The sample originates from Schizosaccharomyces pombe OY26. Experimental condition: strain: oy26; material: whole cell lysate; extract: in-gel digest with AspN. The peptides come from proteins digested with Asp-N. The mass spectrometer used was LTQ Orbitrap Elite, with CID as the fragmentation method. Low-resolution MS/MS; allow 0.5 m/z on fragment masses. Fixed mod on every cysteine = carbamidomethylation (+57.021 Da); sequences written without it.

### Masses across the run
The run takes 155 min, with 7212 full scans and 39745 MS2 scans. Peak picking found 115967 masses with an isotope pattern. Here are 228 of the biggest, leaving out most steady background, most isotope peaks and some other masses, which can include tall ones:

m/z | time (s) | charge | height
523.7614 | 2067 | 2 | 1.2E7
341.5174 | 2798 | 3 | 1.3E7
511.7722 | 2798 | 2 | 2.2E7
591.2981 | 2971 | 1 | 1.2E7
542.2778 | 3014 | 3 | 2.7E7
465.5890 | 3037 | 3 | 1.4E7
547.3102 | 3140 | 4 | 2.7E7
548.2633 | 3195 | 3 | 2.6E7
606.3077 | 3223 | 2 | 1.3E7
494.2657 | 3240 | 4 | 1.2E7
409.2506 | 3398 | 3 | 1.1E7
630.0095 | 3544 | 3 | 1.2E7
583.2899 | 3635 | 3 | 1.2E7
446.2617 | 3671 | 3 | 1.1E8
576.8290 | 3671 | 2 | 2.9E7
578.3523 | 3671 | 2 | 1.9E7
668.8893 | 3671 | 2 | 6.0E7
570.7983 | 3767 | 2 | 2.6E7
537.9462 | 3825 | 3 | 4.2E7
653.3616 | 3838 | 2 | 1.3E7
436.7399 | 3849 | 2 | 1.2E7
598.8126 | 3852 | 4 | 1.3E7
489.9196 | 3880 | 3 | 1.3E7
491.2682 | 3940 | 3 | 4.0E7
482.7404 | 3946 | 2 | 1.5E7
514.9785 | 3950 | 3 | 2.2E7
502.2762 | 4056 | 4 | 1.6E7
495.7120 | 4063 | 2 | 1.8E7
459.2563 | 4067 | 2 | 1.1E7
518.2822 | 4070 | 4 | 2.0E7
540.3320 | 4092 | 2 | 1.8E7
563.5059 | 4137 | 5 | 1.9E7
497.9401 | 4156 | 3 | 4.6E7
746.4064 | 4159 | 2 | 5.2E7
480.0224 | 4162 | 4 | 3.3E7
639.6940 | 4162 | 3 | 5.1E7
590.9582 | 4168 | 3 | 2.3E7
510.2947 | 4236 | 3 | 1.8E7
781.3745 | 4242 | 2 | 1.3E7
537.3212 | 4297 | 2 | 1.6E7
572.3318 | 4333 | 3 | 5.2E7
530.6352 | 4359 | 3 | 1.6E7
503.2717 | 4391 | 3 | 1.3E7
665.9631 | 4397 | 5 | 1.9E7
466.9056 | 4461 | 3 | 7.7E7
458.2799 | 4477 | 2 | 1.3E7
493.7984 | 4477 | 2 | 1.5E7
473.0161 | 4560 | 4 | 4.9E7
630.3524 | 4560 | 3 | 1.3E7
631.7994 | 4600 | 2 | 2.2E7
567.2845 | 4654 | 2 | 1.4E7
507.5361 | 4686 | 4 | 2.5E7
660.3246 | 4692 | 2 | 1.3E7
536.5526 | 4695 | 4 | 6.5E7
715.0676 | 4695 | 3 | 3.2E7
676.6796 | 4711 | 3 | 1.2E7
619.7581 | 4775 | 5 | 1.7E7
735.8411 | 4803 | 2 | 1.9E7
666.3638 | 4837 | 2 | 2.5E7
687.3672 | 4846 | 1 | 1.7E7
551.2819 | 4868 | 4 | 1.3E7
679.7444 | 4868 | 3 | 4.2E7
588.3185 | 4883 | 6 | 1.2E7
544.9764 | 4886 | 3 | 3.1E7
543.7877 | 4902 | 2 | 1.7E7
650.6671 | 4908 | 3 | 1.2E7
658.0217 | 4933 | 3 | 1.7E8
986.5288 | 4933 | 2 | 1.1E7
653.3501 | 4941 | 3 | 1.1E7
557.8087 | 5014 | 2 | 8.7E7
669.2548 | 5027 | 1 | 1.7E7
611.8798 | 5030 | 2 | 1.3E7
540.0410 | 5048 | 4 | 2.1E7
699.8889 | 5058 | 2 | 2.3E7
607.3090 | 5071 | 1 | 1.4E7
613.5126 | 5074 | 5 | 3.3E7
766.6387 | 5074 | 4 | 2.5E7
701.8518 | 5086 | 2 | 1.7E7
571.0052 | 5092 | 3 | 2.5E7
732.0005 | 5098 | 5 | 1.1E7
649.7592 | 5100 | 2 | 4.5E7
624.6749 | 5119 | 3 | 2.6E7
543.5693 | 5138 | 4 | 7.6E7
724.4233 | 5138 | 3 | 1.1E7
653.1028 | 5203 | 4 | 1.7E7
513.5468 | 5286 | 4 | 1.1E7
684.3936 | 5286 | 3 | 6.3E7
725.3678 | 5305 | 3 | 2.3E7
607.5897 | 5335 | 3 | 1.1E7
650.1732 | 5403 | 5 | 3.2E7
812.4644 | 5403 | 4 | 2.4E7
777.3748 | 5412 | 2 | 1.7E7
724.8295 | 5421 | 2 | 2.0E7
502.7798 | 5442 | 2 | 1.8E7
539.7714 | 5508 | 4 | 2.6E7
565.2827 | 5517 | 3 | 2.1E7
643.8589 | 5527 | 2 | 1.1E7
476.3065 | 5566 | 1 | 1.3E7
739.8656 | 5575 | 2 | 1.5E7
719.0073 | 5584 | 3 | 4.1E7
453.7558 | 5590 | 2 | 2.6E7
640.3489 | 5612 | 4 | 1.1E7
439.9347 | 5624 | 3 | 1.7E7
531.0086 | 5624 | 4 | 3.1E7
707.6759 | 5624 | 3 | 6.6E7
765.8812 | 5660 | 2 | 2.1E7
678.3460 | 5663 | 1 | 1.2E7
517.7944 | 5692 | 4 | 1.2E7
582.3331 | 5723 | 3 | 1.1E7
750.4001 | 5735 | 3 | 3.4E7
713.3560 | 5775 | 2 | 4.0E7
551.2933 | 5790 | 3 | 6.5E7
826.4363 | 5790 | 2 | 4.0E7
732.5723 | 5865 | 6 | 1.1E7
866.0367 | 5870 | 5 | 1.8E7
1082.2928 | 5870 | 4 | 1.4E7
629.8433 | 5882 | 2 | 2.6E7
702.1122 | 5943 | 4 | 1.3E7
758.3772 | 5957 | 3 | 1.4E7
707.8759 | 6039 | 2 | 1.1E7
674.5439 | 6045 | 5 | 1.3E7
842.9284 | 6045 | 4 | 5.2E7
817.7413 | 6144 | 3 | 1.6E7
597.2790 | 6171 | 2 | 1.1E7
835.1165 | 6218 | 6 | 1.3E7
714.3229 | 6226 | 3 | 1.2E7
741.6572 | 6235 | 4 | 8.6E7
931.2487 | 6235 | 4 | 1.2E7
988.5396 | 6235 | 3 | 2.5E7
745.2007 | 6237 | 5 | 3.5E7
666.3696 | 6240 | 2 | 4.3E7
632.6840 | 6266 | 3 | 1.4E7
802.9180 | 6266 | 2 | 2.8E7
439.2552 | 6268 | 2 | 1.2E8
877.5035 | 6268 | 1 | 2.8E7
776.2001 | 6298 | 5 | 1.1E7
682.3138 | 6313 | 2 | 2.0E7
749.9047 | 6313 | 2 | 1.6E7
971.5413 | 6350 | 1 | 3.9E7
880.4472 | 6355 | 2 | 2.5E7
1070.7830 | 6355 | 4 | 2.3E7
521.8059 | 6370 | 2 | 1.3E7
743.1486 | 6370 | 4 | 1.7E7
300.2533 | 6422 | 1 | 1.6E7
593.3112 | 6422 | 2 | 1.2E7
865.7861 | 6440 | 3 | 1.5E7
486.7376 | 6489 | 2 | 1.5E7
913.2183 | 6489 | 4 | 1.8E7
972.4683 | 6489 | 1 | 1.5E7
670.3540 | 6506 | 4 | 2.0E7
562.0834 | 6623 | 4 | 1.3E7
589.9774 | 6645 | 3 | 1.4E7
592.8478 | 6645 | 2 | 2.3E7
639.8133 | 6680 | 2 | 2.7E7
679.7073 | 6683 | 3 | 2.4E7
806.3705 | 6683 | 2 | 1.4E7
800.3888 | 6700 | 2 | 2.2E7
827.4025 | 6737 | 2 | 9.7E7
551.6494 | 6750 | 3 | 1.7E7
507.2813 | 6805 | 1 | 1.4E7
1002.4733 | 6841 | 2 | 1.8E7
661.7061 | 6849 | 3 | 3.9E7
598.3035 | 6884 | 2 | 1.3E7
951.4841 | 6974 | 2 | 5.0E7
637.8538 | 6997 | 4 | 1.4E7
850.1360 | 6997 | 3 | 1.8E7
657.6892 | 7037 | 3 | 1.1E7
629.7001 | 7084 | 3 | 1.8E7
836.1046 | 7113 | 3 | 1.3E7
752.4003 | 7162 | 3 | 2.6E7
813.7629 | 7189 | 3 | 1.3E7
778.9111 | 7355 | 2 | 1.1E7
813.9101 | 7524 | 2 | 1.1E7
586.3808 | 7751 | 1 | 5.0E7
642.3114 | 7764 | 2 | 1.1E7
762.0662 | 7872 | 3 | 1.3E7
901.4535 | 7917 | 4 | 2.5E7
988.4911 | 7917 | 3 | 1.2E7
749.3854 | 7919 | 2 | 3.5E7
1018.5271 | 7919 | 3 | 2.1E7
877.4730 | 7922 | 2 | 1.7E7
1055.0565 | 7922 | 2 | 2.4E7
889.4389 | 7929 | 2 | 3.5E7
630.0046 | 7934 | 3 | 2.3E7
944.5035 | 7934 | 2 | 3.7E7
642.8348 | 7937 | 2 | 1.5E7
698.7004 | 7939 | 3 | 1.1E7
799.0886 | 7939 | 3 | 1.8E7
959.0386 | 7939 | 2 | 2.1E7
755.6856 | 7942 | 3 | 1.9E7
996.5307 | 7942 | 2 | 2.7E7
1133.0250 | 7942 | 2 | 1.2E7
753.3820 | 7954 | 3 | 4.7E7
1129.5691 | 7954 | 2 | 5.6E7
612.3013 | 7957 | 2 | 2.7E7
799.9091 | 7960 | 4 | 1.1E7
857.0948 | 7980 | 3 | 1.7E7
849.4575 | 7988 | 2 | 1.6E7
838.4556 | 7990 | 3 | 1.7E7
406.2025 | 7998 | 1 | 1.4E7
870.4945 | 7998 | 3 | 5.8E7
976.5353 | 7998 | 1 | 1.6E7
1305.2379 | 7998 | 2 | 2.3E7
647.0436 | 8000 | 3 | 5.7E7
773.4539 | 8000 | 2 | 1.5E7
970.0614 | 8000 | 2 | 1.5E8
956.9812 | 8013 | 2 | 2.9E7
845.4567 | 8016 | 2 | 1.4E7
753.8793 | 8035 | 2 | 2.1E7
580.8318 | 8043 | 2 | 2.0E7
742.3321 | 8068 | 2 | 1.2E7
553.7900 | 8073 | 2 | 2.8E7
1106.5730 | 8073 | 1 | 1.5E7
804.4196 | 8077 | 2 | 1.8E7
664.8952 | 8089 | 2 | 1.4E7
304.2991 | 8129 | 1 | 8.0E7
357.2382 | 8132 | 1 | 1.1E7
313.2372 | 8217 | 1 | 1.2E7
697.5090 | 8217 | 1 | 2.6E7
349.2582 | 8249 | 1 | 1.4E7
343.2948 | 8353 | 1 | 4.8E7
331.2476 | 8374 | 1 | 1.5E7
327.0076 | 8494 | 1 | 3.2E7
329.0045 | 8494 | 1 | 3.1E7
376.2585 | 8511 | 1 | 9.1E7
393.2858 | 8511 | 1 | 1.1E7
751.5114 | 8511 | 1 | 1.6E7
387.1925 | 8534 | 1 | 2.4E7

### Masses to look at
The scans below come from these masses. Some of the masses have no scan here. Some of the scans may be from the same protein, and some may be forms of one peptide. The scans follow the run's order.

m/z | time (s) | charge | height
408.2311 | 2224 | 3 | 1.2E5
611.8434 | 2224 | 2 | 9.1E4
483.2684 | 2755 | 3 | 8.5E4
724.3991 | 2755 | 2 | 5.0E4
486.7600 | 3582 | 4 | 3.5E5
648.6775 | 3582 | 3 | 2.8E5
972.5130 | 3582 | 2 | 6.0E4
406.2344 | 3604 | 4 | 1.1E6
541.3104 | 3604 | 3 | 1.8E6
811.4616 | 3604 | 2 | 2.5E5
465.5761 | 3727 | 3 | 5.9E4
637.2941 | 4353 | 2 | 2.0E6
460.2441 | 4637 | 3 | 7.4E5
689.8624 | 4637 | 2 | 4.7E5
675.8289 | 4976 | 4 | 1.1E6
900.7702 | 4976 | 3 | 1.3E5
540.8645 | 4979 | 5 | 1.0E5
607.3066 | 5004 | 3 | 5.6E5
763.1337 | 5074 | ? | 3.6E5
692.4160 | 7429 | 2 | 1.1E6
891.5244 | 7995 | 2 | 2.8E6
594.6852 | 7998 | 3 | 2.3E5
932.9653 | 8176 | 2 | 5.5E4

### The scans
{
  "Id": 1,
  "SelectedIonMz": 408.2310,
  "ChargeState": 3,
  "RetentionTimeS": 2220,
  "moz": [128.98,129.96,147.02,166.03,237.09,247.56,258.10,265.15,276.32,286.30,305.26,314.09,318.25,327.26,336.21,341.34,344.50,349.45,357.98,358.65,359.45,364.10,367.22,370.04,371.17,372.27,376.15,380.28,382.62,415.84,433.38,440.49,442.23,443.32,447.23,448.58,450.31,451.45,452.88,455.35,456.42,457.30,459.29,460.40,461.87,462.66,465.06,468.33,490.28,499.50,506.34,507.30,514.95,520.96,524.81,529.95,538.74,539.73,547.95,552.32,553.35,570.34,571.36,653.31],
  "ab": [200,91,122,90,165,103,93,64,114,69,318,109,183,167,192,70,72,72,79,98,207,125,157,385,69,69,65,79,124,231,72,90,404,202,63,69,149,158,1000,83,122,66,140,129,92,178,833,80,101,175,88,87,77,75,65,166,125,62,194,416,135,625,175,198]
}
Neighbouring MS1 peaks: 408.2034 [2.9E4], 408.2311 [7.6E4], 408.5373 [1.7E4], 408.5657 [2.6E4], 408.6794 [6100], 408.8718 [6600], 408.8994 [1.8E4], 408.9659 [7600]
Potential peptides:
1) DRVAKTYLEK [very strong, 99%]
Protein: Diphthine methyl ester synthase (dph5, O74898)
Peak annotations: y1 147.02, y2-H2O 258.10, y2 276.32, y5++ or b6-H2O++ 327.26, b6++ 336.21, y9+++ 370.04, y3-NH3 372.27, b4 442.23, b9++ 538.74, y4 552.32, y4 isotope 553.35, b5 570.34, b5 isotope 571.36, y5 653.31

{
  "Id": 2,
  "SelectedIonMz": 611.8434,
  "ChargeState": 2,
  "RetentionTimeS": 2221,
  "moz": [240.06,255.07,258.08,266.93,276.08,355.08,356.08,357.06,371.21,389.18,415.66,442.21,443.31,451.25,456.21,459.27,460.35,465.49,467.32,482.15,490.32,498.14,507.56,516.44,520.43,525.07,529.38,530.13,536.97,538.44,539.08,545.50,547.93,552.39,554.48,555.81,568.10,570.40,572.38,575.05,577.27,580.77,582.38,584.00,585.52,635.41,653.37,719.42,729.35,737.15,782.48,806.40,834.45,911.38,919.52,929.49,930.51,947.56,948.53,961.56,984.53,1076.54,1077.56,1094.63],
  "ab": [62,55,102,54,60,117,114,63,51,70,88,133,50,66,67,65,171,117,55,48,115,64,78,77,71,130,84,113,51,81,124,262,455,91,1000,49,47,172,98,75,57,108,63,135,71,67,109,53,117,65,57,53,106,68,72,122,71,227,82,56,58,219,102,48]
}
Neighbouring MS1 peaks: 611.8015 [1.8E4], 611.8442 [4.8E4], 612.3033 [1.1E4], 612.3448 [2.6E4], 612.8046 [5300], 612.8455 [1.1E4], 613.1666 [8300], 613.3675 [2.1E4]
Same neutral mass as scan 1, at another charge and at about the same time. Shared peaks include scan 1's b4, b5, y2, y4 and y5.
Potential peptides:
1) DRVAKTYLEK [very strong, 99%]
Protein: Diphthine methyl ester synthase (dph5, O74898)
Peak annotations: b2-NH3 255.07, y2-H2O 258.08, y2 276.08, y3 389.18, b4 442.21, b4 isotope 443.31, y9-H2O++ 545.50, y4 552.39, y9++ 554.48, b5 570.40, y5-H2O 635.41, y5 653.37, b7 834.45, a8 919.52, b8-H2O 929.49, b8 947.56, b8 isotope 948.53, b9 1076.54, b9 isotope 1077.56

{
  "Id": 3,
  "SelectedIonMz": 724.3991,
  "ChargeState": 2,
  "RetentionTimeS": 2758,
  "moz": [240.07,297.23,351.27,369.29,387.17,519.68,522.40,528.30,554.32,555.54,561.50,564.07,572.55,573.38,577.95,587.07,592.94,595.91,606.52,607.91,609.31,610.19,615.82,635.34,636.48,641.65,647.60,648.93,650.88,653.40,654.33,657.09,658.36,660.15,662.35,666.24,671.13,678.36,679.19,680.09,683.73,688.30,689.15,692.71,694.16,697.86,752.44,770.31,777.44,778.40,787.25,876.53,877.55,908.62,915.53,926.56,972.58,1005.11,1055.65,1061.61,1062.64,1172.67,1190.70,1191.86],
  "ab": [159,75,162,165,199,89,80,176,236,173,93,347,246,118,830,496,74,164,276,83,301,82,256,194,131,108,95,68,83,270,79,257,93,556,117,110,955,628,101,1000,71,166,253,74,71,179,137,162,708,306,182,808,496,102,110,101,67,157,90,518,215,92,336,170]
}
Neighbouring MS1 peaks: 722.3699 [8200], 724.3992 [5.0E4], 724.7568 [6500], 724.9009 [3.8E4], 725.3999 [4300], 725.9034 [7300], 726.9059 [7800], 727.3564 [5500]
Potential peptides:
1) EKEGKVVRFVGEA [very strong, 99%]
Protein: Homoserine dehydrogenase (hom6, O94671)
Peak annotations: b2-H2O 240.07, b3 387.17, y5 or y10-H2O++ 522.40, b5-H2O 554.32, b10++ or y11-H2O++ 587.07, y11++ 595.91, b6-H2O 653.40, y12++ 660.15, y6 678.36, y6 isotope 679.19, b12++ 680.09, b7-H2O 752.44, b7 770.31, y7 777.44, y7 isotope 778.40, y8 876.53, y8 isotope 877.55, b8-H2O 908.62, b8 926.56, b9-H2O 1055.65, y10 1061.61, y10 isotope 1062.64, b10 1172.67, y11 1190.70, y11 isotope 1191.86

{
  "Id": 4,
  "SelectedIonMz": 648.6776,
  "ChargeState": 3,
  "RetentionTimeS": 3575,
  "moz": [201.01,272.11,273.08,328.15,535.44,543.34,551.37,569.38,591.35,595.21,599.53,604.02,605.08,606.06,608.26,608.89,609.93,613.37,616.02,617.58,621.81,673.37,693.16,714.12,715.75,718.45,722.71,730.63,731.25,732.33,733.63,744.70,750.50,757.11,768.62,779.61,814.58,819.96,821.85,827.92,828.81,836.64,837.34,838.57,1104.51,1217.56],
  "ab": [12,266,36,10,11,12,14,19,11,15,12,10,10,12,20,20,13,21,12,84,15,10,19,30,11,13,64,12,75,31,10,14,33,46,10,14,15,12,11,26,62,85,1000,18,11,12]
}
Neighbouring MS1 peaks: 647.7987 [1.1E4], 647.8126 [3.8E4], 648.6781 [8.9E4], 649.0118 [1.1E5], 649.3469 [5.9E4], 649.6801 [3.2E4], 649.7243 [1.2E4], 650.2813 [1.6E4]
Potential peptides:
1) DIVKIAKQNGYTEPDPR [very strong, 99%]
Protein: Homoserine dehydrogenase (hom6, O94671)
Peak annotations: y2 272.11, y5 613.37, y6 714.12, b13++ 731.25, b7-H2O 750.50, b15-H2O++ 827.92, b15++ 837.34

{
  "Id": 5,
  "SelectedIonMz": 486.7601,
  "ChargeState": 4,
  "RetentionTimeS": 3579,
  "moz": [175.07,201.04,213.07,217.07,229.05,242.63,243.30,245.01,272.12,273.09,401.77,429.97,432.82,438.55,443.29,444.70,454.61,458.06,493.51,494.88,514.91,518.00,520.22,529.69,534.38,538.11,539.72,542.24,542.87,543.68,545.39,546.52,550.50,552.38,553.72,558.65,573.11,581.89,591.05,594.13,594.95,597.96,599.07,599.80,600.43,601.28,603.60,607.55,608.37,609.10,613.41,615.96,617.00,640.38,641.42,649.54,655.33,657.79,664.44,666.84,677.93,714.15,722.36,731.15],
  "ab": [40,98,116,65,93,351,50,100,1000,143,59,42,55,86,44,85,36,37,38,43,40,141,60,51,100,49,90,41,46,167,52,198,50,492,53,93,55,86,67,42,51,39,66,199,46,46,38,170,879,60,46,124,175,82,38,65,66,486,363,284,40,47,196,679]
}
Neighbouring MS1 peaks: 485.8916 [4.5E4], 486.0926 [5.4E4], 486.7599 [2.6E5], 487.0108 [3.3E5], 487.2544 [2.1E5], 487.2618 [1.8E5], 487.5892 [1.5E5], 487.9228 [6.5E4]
The same neutral mass as scan 4, in a different charge state and at about the same time. The peaks in common include that scan's b13++, y2 and y5.
Potential peptides:
1) DIVKIAKQNGYTEPDPR [very strong, 99%]
Protein: Homoserine dehydrogenase (hom6, O94671)
Peak annotations: y1 175.07, a2 201.04, b2 229.05, y4++ 242.63, y2 272.12, b12+++ 444.70, b10++ 534.38, y14+++ 539.72, b15+++ 558.65, y5 613.41, b11++ 615.96, b6 640.38, b6 isotope 641.42, b12++ 666.84, b13++ 731.15

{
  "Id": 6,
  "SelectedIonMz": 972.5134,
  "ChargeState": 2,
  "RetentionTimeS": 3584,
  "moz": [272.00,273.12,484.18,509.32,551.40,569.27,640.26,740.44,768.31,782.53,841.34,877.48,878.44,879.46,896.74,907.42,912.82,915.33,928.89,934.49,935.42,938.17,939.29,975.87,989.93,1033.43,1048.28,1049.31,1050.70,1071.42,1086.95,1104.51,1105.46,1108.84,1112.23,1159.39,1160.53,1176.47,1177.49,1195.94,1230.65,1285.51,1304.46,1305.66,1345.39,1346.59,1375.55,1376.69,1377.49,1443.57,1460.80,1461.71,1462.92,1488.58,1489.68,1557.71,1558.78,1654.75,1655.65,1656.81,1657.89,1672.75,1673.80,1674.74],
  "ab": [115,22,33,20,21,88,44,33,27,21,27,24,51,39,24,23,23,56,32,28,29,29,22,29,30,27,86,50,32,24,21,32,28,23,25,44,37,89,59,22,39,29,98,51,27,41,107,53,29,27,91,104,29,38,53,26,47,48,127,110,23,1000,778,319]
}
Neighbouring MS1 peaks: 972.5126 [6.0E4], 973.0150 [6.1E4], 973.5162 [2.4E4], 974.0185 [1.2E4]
Potential peptides:
1) DIVKIAKQNGYTEPDPR [very strong, 99%]
Protein: Homoserine dehydrogenase (hom6, O94671)
Peak annotations: y2 272.00, y4 484.18, b5-H2O 551.40, b5 569.27, b6 640.26, a7 740.44, b7 768.31, b8-H2O 878.44, y9 1048.28, y9 isotope 1049.31, y10-NH3 1159.39, y10-NH3 isotope 1160.53, y10 1176.47, y10 isotope 1177.49, b11 1230.65, y11 1304.46, y12 1375.55, y12 isotope 1376.69, b13-NH3 1443.57, b13 1460.80, b13 isotope 1461.71, y13 1488.58, b14 1557.71, b15-H2O 1654.75, b15-NH3 1655.65, b15-NH3 isotope 1656.81, b15 1672.75, b15 isotope 1673.80

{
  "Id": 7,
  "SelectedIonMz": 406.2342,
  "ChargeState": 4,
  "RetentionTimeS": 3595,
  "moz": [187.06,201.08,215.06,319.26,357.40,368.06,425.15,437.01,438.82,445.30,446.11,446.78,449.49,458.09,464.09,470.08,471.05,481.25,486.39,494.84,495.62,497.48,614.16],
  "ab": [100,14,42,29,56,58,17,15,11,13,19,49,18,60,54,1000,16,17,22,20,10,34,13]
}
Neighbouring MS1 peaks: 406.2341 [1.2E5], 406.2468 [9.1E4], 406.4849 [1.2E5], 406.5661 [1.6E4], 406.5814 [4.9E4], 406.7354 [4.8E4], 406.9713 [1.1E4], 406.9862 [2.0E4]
Potential peptides:
1) DVANKTTLVKLEKY [very strong, 99%]
Protein: Homoserine dehydrogenase (hom6, O94671)
Peak annotations: a2 187.06, b2 215.06, y7++ 446.78, y12+++ 470.08, y8++ 497.48

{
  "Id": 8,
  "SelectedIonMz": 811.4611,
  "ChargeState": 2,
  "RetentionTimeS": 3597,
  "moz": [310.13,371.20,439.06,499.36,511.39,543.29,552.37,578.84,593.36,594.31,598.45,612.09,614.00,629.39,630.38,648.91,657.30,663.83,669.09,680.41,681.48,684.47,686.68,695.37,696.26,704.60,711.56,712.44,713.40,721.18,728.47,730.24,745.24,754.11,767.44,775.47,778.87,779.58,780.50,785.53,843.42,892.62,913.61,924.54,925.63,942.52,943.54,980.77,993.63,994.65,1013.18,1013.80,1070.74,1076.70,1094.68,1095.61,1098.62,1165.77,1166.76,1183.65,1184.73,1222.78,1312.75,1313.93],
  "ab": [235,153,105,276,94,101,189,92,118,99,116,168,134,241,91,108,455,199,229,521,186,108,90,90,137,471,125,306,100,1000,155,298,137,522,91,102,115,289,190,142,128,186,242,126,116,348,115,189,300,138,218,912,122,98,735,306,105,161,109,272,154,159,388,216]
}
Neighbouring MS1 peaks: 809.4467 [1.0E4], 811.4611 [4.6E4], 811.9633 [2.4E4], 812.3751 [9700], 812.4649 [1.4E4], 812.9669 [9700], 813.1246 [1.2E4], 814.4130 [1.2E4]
Potential peptides:
1) DVANKTTLVKLEKY [very strong, 99%]
Protein: Homoserine dehydrogenase (hom6, O94671)
Peak annotations: y2 310.13, y3 439.06, b5-NH3 511.39, y4 552.37, y10++ or b6-NH3 612.09, b6 629.39, b6 isotope 630.38, y11++ 669.09, y5 680.41, y5 isotope 681.48, y12++ 704.60, b7-H2O 712.44, b13++ 721.18, b7 730.24, y13++ 754.11, y6 779.58, y6 isotope 780.50, b8 843.42, y7 892.62, b9-H2O 924.54, b9 942.52, b9 isotope 943.54, y8 993.63, y8 isotope 994.65, b10 1070.74, y9 1094.68, y9 isotope 1095.61, b11-H2O 1165.77, b11-H2O isotope 1166.76, b11 1183.65, b11 isotope 1184.73, y10 1222.78, b12 1312.75, b12 isotope 1313.93

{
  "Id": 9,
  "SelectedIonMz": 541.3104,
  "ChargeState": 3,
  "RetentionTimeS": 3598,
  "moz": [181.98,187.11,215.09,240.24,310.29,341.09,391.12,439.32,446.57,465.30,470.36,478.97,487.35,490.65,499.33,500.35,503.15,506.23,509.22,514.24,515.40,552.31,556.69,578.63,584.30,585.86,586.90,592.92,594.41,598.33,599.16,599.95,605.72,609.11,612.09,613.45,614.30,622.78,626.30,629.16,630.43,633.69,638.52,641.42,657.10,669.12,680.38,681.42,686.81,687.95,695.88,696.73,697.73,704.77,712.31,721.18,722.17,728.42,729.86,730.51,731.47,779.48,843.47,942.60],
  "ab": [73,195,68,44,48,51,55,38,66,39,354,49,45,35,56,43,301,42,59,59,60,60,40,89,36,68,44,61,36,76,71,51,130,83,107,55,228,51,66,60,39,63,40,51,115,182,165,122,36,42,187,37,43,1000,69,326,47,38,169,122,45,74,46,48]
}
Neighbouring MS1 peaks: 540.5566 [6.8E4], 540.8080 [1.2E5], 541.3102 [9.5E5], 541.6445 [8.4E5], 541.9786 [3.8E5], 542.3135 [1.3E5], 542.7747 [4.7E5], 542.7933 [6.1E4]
The same neutral mass as scan 8, at another charge and at about the same time. Recurring here: that scan's b13++, y2, y3, y4, y5, y6, y11++ and y12++.
Potential peptides:
1) DVANKTTLVKLEKY [very strong, 99%]
Protein: Homoserine dehydrogenase (hom6, O94671)
Peak annotations: y1 181.98, a2 187.11, b2 215.09, y2 310.29, y3 439.32, y12+++ 470.36, y13+++ 503.15, y4 552.31, y10++ 612.09, b12++ 657.10, y11++ 669.12, y5 680.38, y12-NH3++ or y12-H2O++ 695.88, y12++ 704.77, b13++ 721.18, b7 730.51, b7 isotope 731.47, y6 779.48, b8 843.47, b9 942.60

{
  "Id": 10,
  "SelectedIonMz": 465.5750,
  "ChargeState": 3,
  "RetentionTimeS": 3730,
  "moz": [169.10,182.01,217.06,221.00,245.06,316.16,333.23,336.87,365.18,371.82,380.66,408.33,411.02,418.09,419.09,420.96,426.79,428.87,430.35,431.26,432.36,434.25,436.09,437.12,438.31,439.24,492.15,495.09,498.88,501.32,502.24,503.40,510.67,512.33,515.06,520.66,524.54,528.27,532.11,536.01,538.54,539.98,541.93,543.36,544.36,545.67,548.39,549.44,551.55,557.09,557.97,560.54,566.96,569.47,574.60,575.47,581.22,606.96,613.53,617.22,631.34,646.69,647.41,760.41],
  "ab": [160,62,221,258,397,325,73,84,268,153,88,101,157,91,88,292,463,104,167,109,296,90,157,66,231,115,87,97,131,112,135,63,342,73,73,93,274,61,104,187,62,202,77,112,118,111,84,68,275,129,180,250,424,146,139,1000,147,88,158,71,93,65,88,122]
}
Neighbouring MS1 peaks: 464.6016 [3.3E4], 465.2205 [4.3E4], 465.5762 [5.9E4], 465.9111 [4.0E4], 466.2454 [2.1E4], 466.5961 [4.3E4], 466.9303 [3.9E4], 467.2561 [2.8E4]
Potential peptides:
1) DM(+15.99)IKIMSQVRAS [strong, 95%]
Protein: Homoserine dehydrogenase (hom6, O94671)
Peak annotations: b2-H2O 245.06, y3 333.23, y4 432.36, y9++ 510.67, b9++ 532.11, y10++ 566.96, b5 617.22, y6 647.41

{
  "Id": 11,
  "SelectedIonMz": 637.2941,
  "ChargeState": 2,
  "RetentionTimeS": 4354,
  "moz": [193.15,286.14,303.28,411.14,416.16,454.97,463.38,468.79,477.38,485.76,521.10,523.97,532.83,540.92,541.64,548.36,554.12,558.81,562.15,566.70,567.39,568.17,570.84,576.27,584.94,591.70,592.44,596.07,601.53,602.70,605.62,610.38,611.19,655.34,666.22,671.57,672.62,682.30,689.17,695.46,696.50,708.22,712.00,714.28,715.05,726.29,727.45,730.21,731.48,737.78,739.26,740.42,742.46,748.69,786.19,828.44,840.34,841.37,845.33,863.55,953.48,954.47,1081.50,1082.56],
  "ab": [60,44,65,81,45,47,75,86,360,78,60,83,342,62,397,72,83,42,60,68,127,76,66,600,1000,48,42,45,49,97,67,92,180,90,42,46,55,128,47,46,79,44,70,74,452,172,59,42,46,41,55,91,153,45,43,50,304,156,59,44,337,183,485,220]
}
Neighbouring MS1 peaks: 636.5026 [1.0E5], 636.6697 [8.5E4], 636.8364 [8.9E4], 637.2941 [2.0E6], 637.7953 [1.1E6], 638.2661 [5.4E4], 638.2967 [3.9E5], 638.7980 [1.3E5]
Potential peptides:
1) DASHPFANLQSS [very strong, 99%]
Protein: Homoserine dehydrogenase (hom6, O94671)
Peak annotations: y2 193.15, b4 411.14, y4-H2O 416.16, b9++ 477.38, y5 548.36, b11++ 584.94, b6 655.34, b7-H2O 708.22, b7 726.29, b7 isotope 727.45, b8 840.34, b8 isotope 841.37, y8-H2O 845.33, y8 863.55, b9 953.48, b9 isotope 954.47, b10 1081.50, b10 isotope 1082.56

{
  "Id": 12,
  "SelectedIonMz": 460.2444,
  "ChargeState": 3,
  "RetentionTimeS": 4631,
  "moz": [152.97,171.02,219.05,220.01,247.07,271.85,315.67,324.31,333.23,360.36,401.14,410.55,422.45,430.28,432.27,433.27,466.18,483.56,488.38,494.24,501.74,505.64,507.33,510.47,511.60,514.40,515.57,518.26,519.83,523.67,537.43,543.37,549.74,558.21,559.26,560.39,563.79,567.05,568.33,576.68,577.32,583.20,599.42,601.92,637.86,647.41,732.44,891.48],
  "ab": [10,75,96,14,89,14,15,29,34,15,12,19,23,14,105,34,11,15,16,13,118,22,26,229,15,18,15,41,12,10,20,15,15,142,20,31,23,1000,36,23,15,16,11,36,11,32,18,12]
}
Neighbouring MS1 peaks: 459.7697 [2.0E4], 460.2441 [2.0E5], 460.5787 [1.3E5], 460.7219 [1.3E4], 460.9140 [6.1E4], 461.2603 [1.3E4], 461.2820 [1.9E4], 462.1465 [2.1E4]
Against scan 10, the neutral mass is about 15.99 Da lighter. Shared peaks include scan 10's y3, y4, y6, y9++ and y10++.
Potential peptides:
1) DMIKIMSQVRAS [very strong, 99%]
Protein: Homoserine dehydrogenase (hom6, O94671)
Peak annotations: a2 219.05, b2 247.07, y6++ 324.31, y3 333.23, y4 432.27, y4 isotope 433.27, y9-NH3++ or y9-H2O++ 501.74, y9++ 510.47, y10-H2O++ or y10-NH3++ 558.21, y5 560.39, y10++ 567.05, b10++ 601.92, y6 647.41, b6 732.44, y8 891.48

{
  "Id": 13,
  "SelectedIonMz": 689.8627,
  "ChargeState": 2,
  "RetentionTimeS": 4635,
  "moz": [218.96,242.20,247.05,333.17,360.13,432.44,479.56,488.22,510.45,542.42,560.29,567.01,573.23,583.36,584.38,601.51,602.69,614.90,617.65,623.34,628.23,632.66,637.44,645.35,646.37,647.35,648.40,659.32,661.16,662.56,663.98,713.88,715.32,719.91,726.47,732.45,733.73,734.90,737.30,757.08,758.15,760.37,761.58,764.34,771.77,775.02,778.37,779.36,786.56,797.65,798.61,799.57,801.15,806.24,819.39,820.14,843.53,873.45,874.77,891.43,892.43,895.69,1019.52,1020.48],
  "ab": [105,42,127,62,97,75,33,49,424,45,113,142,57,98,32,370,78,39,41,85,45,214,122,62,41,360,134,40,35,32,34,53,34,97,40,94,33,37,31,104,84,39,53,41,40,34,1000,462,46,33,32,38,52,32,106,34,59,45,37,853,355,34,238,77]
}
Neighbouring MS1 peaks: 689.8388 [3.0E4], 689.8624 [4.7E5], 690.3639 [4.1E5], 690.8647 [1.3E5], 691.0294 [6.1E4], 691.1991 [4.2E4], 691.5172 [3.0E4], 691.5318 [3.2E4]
Same neutral mass as scan 12, in a different charge state and at about the same time. The peaks in common include that scan's b2, b6, y3, y5, y6, y8, y9++ and y10++.
Potential peptides:
1) DMIKIMSQVRAS [very strong, 99%]
Protein: Homoserine dehydrogenase (hom6, O94671)
Peak annotations: a2 218.96, b2 247.05, y3 333.17, b3 360.13, b4 488.22, y9++ 510.45, y5 560.29, y10++ 567.01, a5 573.23, b5-H2O 583.36, b5 601.51, b5 isotope 602.69, y11-H2O++ 623.34, y11++ 632.66, b11++ 637.44, y6 647.35, y6 isotope 648.40, b6-NH3 715.32, b6 732.45, y7-H2O 760.37, y7 778.37, y7 isotope 779.36, b7 819.39, y8-H2O 873.45, y8 891.43, y8 isotope 892.43, y9 1019.52, y9 isotope 1020.48

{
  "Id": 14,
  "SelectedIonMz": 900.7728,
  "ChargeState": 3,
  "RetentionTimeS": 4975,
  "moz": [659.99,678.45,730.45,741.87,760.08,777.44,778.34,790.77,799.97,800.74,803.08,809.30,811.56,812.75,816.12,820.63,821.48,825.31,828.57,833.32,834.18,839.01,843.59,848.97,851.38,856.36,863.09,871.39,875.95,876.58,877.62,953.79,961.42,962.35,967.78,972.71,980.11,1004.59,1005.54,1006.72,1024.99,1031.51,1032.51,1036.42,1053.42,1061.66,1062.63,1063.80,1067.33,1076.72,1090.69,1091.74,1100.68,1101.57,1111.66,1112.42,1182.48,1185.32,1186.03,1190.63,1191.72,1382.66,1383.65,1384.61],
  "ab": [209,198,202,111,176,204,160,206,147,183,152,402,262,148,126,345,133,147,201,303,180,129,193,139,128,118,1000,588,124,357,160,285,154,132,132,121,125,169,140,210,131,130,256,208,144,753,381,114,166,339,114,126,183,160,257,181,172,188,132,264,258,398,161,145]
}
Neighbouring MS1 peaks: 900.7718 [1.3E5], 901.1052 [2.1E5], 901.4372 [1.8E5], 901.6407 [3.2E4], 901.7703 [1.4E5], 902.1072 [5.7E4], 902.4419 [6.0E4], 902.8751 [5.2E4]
Relative to scan 3, the neutral mass is about 1252.51 Da heavier. The peaks in common include that scan's y6, y7, y8, y10, y11 and y12++.
Potential peptides:
1) DSEFASMREEAEKEGKVVRFVGEA [very strong, 99%]
Protein: Homoserine dehydrogenase (hom6, O94671)
Peak annotations: y12++ 659.99, y6 678.45, y14++ 760.08, y7 777.44, b21+++ 809.30, b14-H2O++ 811.56, b14++ 820.63, b15++ 848.97, b23+++ 871.39, y8 876.58, y8 isotope 877.62, y9 1004.59, y18++ 1032.51, b9-NH3 1036.42, b9 1053.42, y10 1061.66, y10 isotope 1062.63, y20++ 1111.66, b10 1182.48, y21++ 1185.32, y11 1190.63, b12 1382.66, b12 isotope 1383.65

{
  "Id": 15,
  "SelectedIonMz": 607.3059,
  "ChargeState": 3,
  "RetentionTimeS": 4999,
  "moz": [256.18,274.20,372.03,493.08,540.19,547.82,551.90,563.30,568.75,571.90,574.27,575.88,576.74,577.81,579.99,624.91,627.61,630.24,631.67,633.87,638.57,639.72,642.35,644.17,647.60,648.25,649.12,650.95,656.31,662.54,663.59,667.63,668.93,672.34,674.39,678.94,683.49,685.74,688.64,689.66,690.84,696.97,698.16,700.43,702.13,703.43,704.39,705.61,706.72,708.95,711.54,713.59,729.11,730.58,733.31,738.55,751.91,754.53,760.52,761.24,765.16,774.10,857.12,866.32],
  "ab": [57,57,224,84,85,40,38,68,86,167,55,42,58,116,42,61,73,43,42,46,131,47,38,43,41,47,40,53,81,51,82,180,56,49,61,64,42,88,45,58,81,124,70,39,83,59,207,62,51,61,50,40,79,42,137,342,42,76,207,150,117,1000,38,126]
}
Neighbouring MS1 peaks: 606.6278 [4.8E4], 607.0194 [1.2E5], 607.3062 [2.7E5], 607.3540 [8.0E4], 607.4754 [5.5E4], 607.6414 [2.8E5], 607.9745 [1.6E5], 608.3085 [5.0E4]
Potential peptides:
1) DMIKIMSQVRASDAPSA [strong, 90%]
Protein: Homoserine dehydrogenase (hom6, O94671)
Peak annotations: y3-H2O 256.18, y3 274.20, b16+++ 577.81, a6 704.39, b13++ 738.55, b14-H2O++ 765.16, b14++ 774.10, b16++ 866.32

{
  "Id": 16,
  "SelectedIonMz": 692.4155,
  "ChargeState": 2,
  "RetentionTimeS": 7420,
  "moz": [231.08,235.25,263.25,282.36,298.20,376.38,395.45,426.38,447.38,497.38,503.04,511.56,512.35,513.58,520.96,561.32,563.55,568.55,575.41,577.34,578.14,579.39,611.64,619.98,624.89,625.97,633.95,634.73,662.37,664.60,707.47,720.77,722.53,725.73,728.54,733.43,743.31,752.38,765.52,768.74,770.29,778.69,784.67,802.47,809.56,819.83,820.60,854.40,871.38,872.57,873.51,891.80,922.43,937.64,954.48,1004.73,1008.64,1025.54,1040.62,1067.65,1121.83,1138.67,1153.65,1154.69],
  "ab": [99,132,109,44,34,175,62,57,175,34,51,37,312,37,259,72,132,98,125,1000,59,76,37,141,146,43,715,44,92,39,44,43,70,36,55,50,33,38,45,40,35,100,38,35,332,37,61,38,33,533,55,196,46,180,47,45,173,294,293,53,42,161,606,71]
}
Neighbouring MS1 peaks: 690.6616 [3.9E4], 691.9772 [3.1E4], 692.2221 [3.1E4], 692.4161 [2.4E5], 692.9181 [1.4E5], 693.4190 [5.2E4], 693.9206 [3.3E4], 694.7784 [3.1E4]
Potential peptides:
1) DFLAKSPLPAILV [very strong, 99%]
Protein: Homoserine dehydrogenase (hom6, O94671)
Peak annotations: y2 231.08, a2 235.25, b2 263.25, b3 376.38, b4 447.38, y5 512.35, b10++ 520.96, b5 575.41, b11++ 577.34, b12++ 633.95, b6 662.37, y7 722.53, y8 809.56, b8 872.57, b8 isotope 873.51, y9 937.64, y10 1008.64, b10 1040.62, y11 1121.83, b11 1153.65, b11 isotope 1154.69

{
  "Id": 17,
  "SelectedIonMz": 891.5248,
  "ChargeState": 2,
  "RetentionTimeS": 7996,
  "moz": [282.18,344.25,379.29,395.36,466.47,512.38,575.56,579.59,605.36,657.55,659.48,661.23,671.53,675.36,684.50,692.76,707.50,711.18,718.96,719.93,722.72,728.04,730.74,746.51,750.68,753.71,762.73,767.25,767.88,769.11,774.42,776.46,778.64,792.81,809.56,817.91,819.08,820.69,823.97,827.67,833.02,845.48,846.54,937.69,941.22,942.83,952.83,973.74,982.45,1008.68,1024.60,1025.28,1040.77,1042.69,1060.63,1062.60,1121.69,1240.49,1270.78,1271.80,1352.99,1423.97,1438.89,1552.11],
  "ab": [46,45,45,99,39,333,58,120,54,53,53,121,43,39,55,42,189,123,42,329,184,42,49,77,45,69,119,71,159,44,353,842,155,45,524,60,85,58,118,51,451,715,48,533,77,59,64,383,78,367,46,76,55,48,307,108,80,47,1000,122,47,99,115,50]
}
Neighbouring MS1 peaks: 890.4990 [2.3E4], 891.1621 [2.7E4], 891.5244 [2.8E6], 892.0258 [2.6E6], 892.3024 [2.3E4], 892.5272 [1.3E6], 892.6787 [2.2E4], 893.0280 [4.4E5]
Compared with scan 16, this peptide measures about 398.22 Da heavier. The peaks in common include that scan's y5, y7, y8, y9, y10 and y11. Moved by the same mass: scan 16's b2 to 661.23 (b6 here), b3 to 774.42 (b7 here), b4 to 845.48 (b8 here), b5 to 973.74 (b9 here), b6 to 1060.63 (b10 here).
Potential peptides:
1) DALVDFLAKSPLPAILV [very strong, 99%]
Protein: Homoserine dehydrogenase (hom6, O94671)
Peak annotations: b3-H2O 282.18, y3 344.25, y5 512.38, b11++ 579.59, b6 661.23, b14-H2O++ 711.18, b14++ 719.93, y7 722.72, a7 746.51, b7 774.42, b15++ 776.46, y8 809.56, b16++ 833.02, b8 845.48, b8 isotope 846.54, y9 937.69, b9 973.74, y10 1008.68, b10-H2O 1042.69, b10 1060.63, y11 1121.69, b12 1270.78, b12 isotope 1271.80, b14 1438.89

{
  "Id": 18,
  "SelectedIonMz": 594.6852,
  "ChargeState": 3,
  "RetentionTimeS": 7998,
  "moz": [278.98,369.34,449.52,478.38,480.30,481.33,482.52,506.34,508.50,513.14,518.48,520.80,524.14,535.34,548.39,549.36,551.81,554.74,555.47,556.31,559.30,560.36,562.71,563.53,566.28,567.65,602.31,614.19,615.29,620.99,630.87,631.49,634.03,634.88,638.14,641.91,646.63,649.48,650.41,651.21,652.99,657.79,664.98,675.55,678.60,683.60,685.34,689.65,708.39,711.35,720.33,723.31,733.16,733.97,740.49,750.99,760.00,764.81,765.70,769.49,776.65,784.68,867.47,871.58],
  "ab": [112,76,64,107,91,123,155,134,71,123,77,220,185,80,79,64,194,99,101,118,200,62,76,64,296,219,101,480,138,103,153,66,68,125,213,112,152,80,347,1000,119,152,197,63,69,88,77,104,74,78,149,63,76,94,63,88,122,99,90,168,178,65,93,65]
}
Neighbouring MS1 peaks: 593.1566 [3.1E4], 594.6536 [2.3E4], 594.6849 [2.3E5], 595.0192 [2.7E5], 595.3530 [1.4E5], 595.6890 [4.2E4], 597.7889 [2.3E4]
Potential peptides:
1) DALVDFLAKSPLPAILV [weak, 40%]
Protein: Homoserine dehydrogenase (hom6, O94671), if the peptide is right
Peak annotations: y12++ 634.88, b15++ 776.65

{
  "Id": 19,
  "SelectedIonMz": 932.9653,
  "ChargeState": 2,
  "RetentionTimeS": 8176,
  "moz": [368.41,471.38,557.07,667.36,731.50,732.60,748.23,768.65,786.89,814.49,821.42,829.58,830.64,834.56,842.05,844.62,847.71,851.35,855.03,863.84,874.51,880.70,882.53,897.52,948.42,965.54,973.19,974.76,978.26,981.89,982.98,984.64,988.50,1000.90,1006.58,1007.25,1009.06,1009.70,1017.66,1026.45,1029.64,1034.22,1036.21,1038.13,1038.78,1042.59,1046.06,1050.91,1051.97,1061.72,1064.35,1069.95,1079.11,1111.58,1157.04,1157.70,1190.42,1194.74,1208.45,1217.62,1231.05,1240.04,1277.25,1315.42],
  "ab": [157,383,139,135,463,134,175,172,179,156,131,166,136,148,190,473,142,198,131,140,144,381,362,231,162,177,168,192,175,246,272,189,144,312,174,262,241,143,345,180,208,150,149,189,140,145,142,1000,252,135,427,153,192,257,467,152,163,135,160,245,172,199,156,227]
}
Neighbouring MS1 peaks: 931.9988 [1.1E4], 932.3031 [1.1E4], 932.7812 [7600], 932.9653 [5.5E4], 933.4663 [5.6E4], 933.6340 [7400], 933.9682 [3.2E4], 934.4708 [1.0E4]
Potential peptides: unidentified

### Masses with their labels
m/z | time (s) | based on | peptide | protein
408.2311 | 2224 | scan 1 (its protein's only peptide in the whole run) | DRVAKTYLEK | dph5 (rests on one peptide)
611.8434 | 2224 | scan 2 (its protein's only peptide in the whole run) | DRVAKTYLEK | dph5 (rests on one peptide)
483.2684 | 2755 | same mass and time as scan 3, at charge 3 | EKEGKVVRFVGEA | hom6
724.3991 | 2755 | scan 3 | EKEGKVVRFVGEA | hom6
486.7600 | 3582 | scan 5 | DIVKIAKQNGYTEPDPR | hom6
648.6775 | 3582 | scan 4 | DIVKIAKQNGYTEPDPR | hom6
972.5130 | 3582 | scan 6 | DIVKIAKQNGYTEPDPR | hom6
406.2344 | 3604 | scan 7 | DVANKTTLVKLEKY | hom6
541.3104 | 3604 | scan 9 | DVANKTTLVKLEKY | hom6
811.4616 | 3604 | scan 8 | DVANKTTLVKLEKY | hom6
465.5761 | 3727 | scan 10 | DM(+15.99)IKIMSQVRAS | hom6
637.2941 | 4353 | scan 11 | DASHPFANLQSS | hom6
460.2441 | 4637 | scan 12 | DMIKIMSQVRAS | hom6
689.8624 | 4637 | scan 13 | DMIKIMSQVRAS | hom6
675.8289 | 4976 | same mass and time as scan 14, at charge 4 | DSEFASMREEAEKEGKVVRFVGEA | hom6
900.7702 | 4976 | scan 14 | DSEFASMREEAEKEGKVVRFVGEA | hom6
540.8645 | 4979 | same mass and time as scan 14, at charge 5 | DSEFASMREEAEKEGKVVRFVGEA | hom6
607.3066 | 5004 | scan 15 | DMIKIMSQVRASDAPSA | hom6
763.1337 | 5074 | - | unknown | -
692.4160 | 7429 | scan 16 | DFLAKSPLPAILV | hom6
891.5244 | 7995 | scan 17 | DALVDFLAKSPLPAILV | hom6
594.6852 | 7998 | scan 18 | DALVDFLAKSPLPAILV (only a guess) | hom6, if the peptide is right
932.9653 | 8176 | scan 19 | unknown | -

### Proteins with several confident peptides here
- Scans 3, 4, 5, 6, 7, 8, 9, 10, 11, 12, 13, 14, 15, 16 and 17: 9 peptides of Homoserine dehydrogenase (hom6, O94671). These scans cover residues 80-96, 204-220, 276-325 and 360-376 of its 376 residues. Scan 18 may belong here too.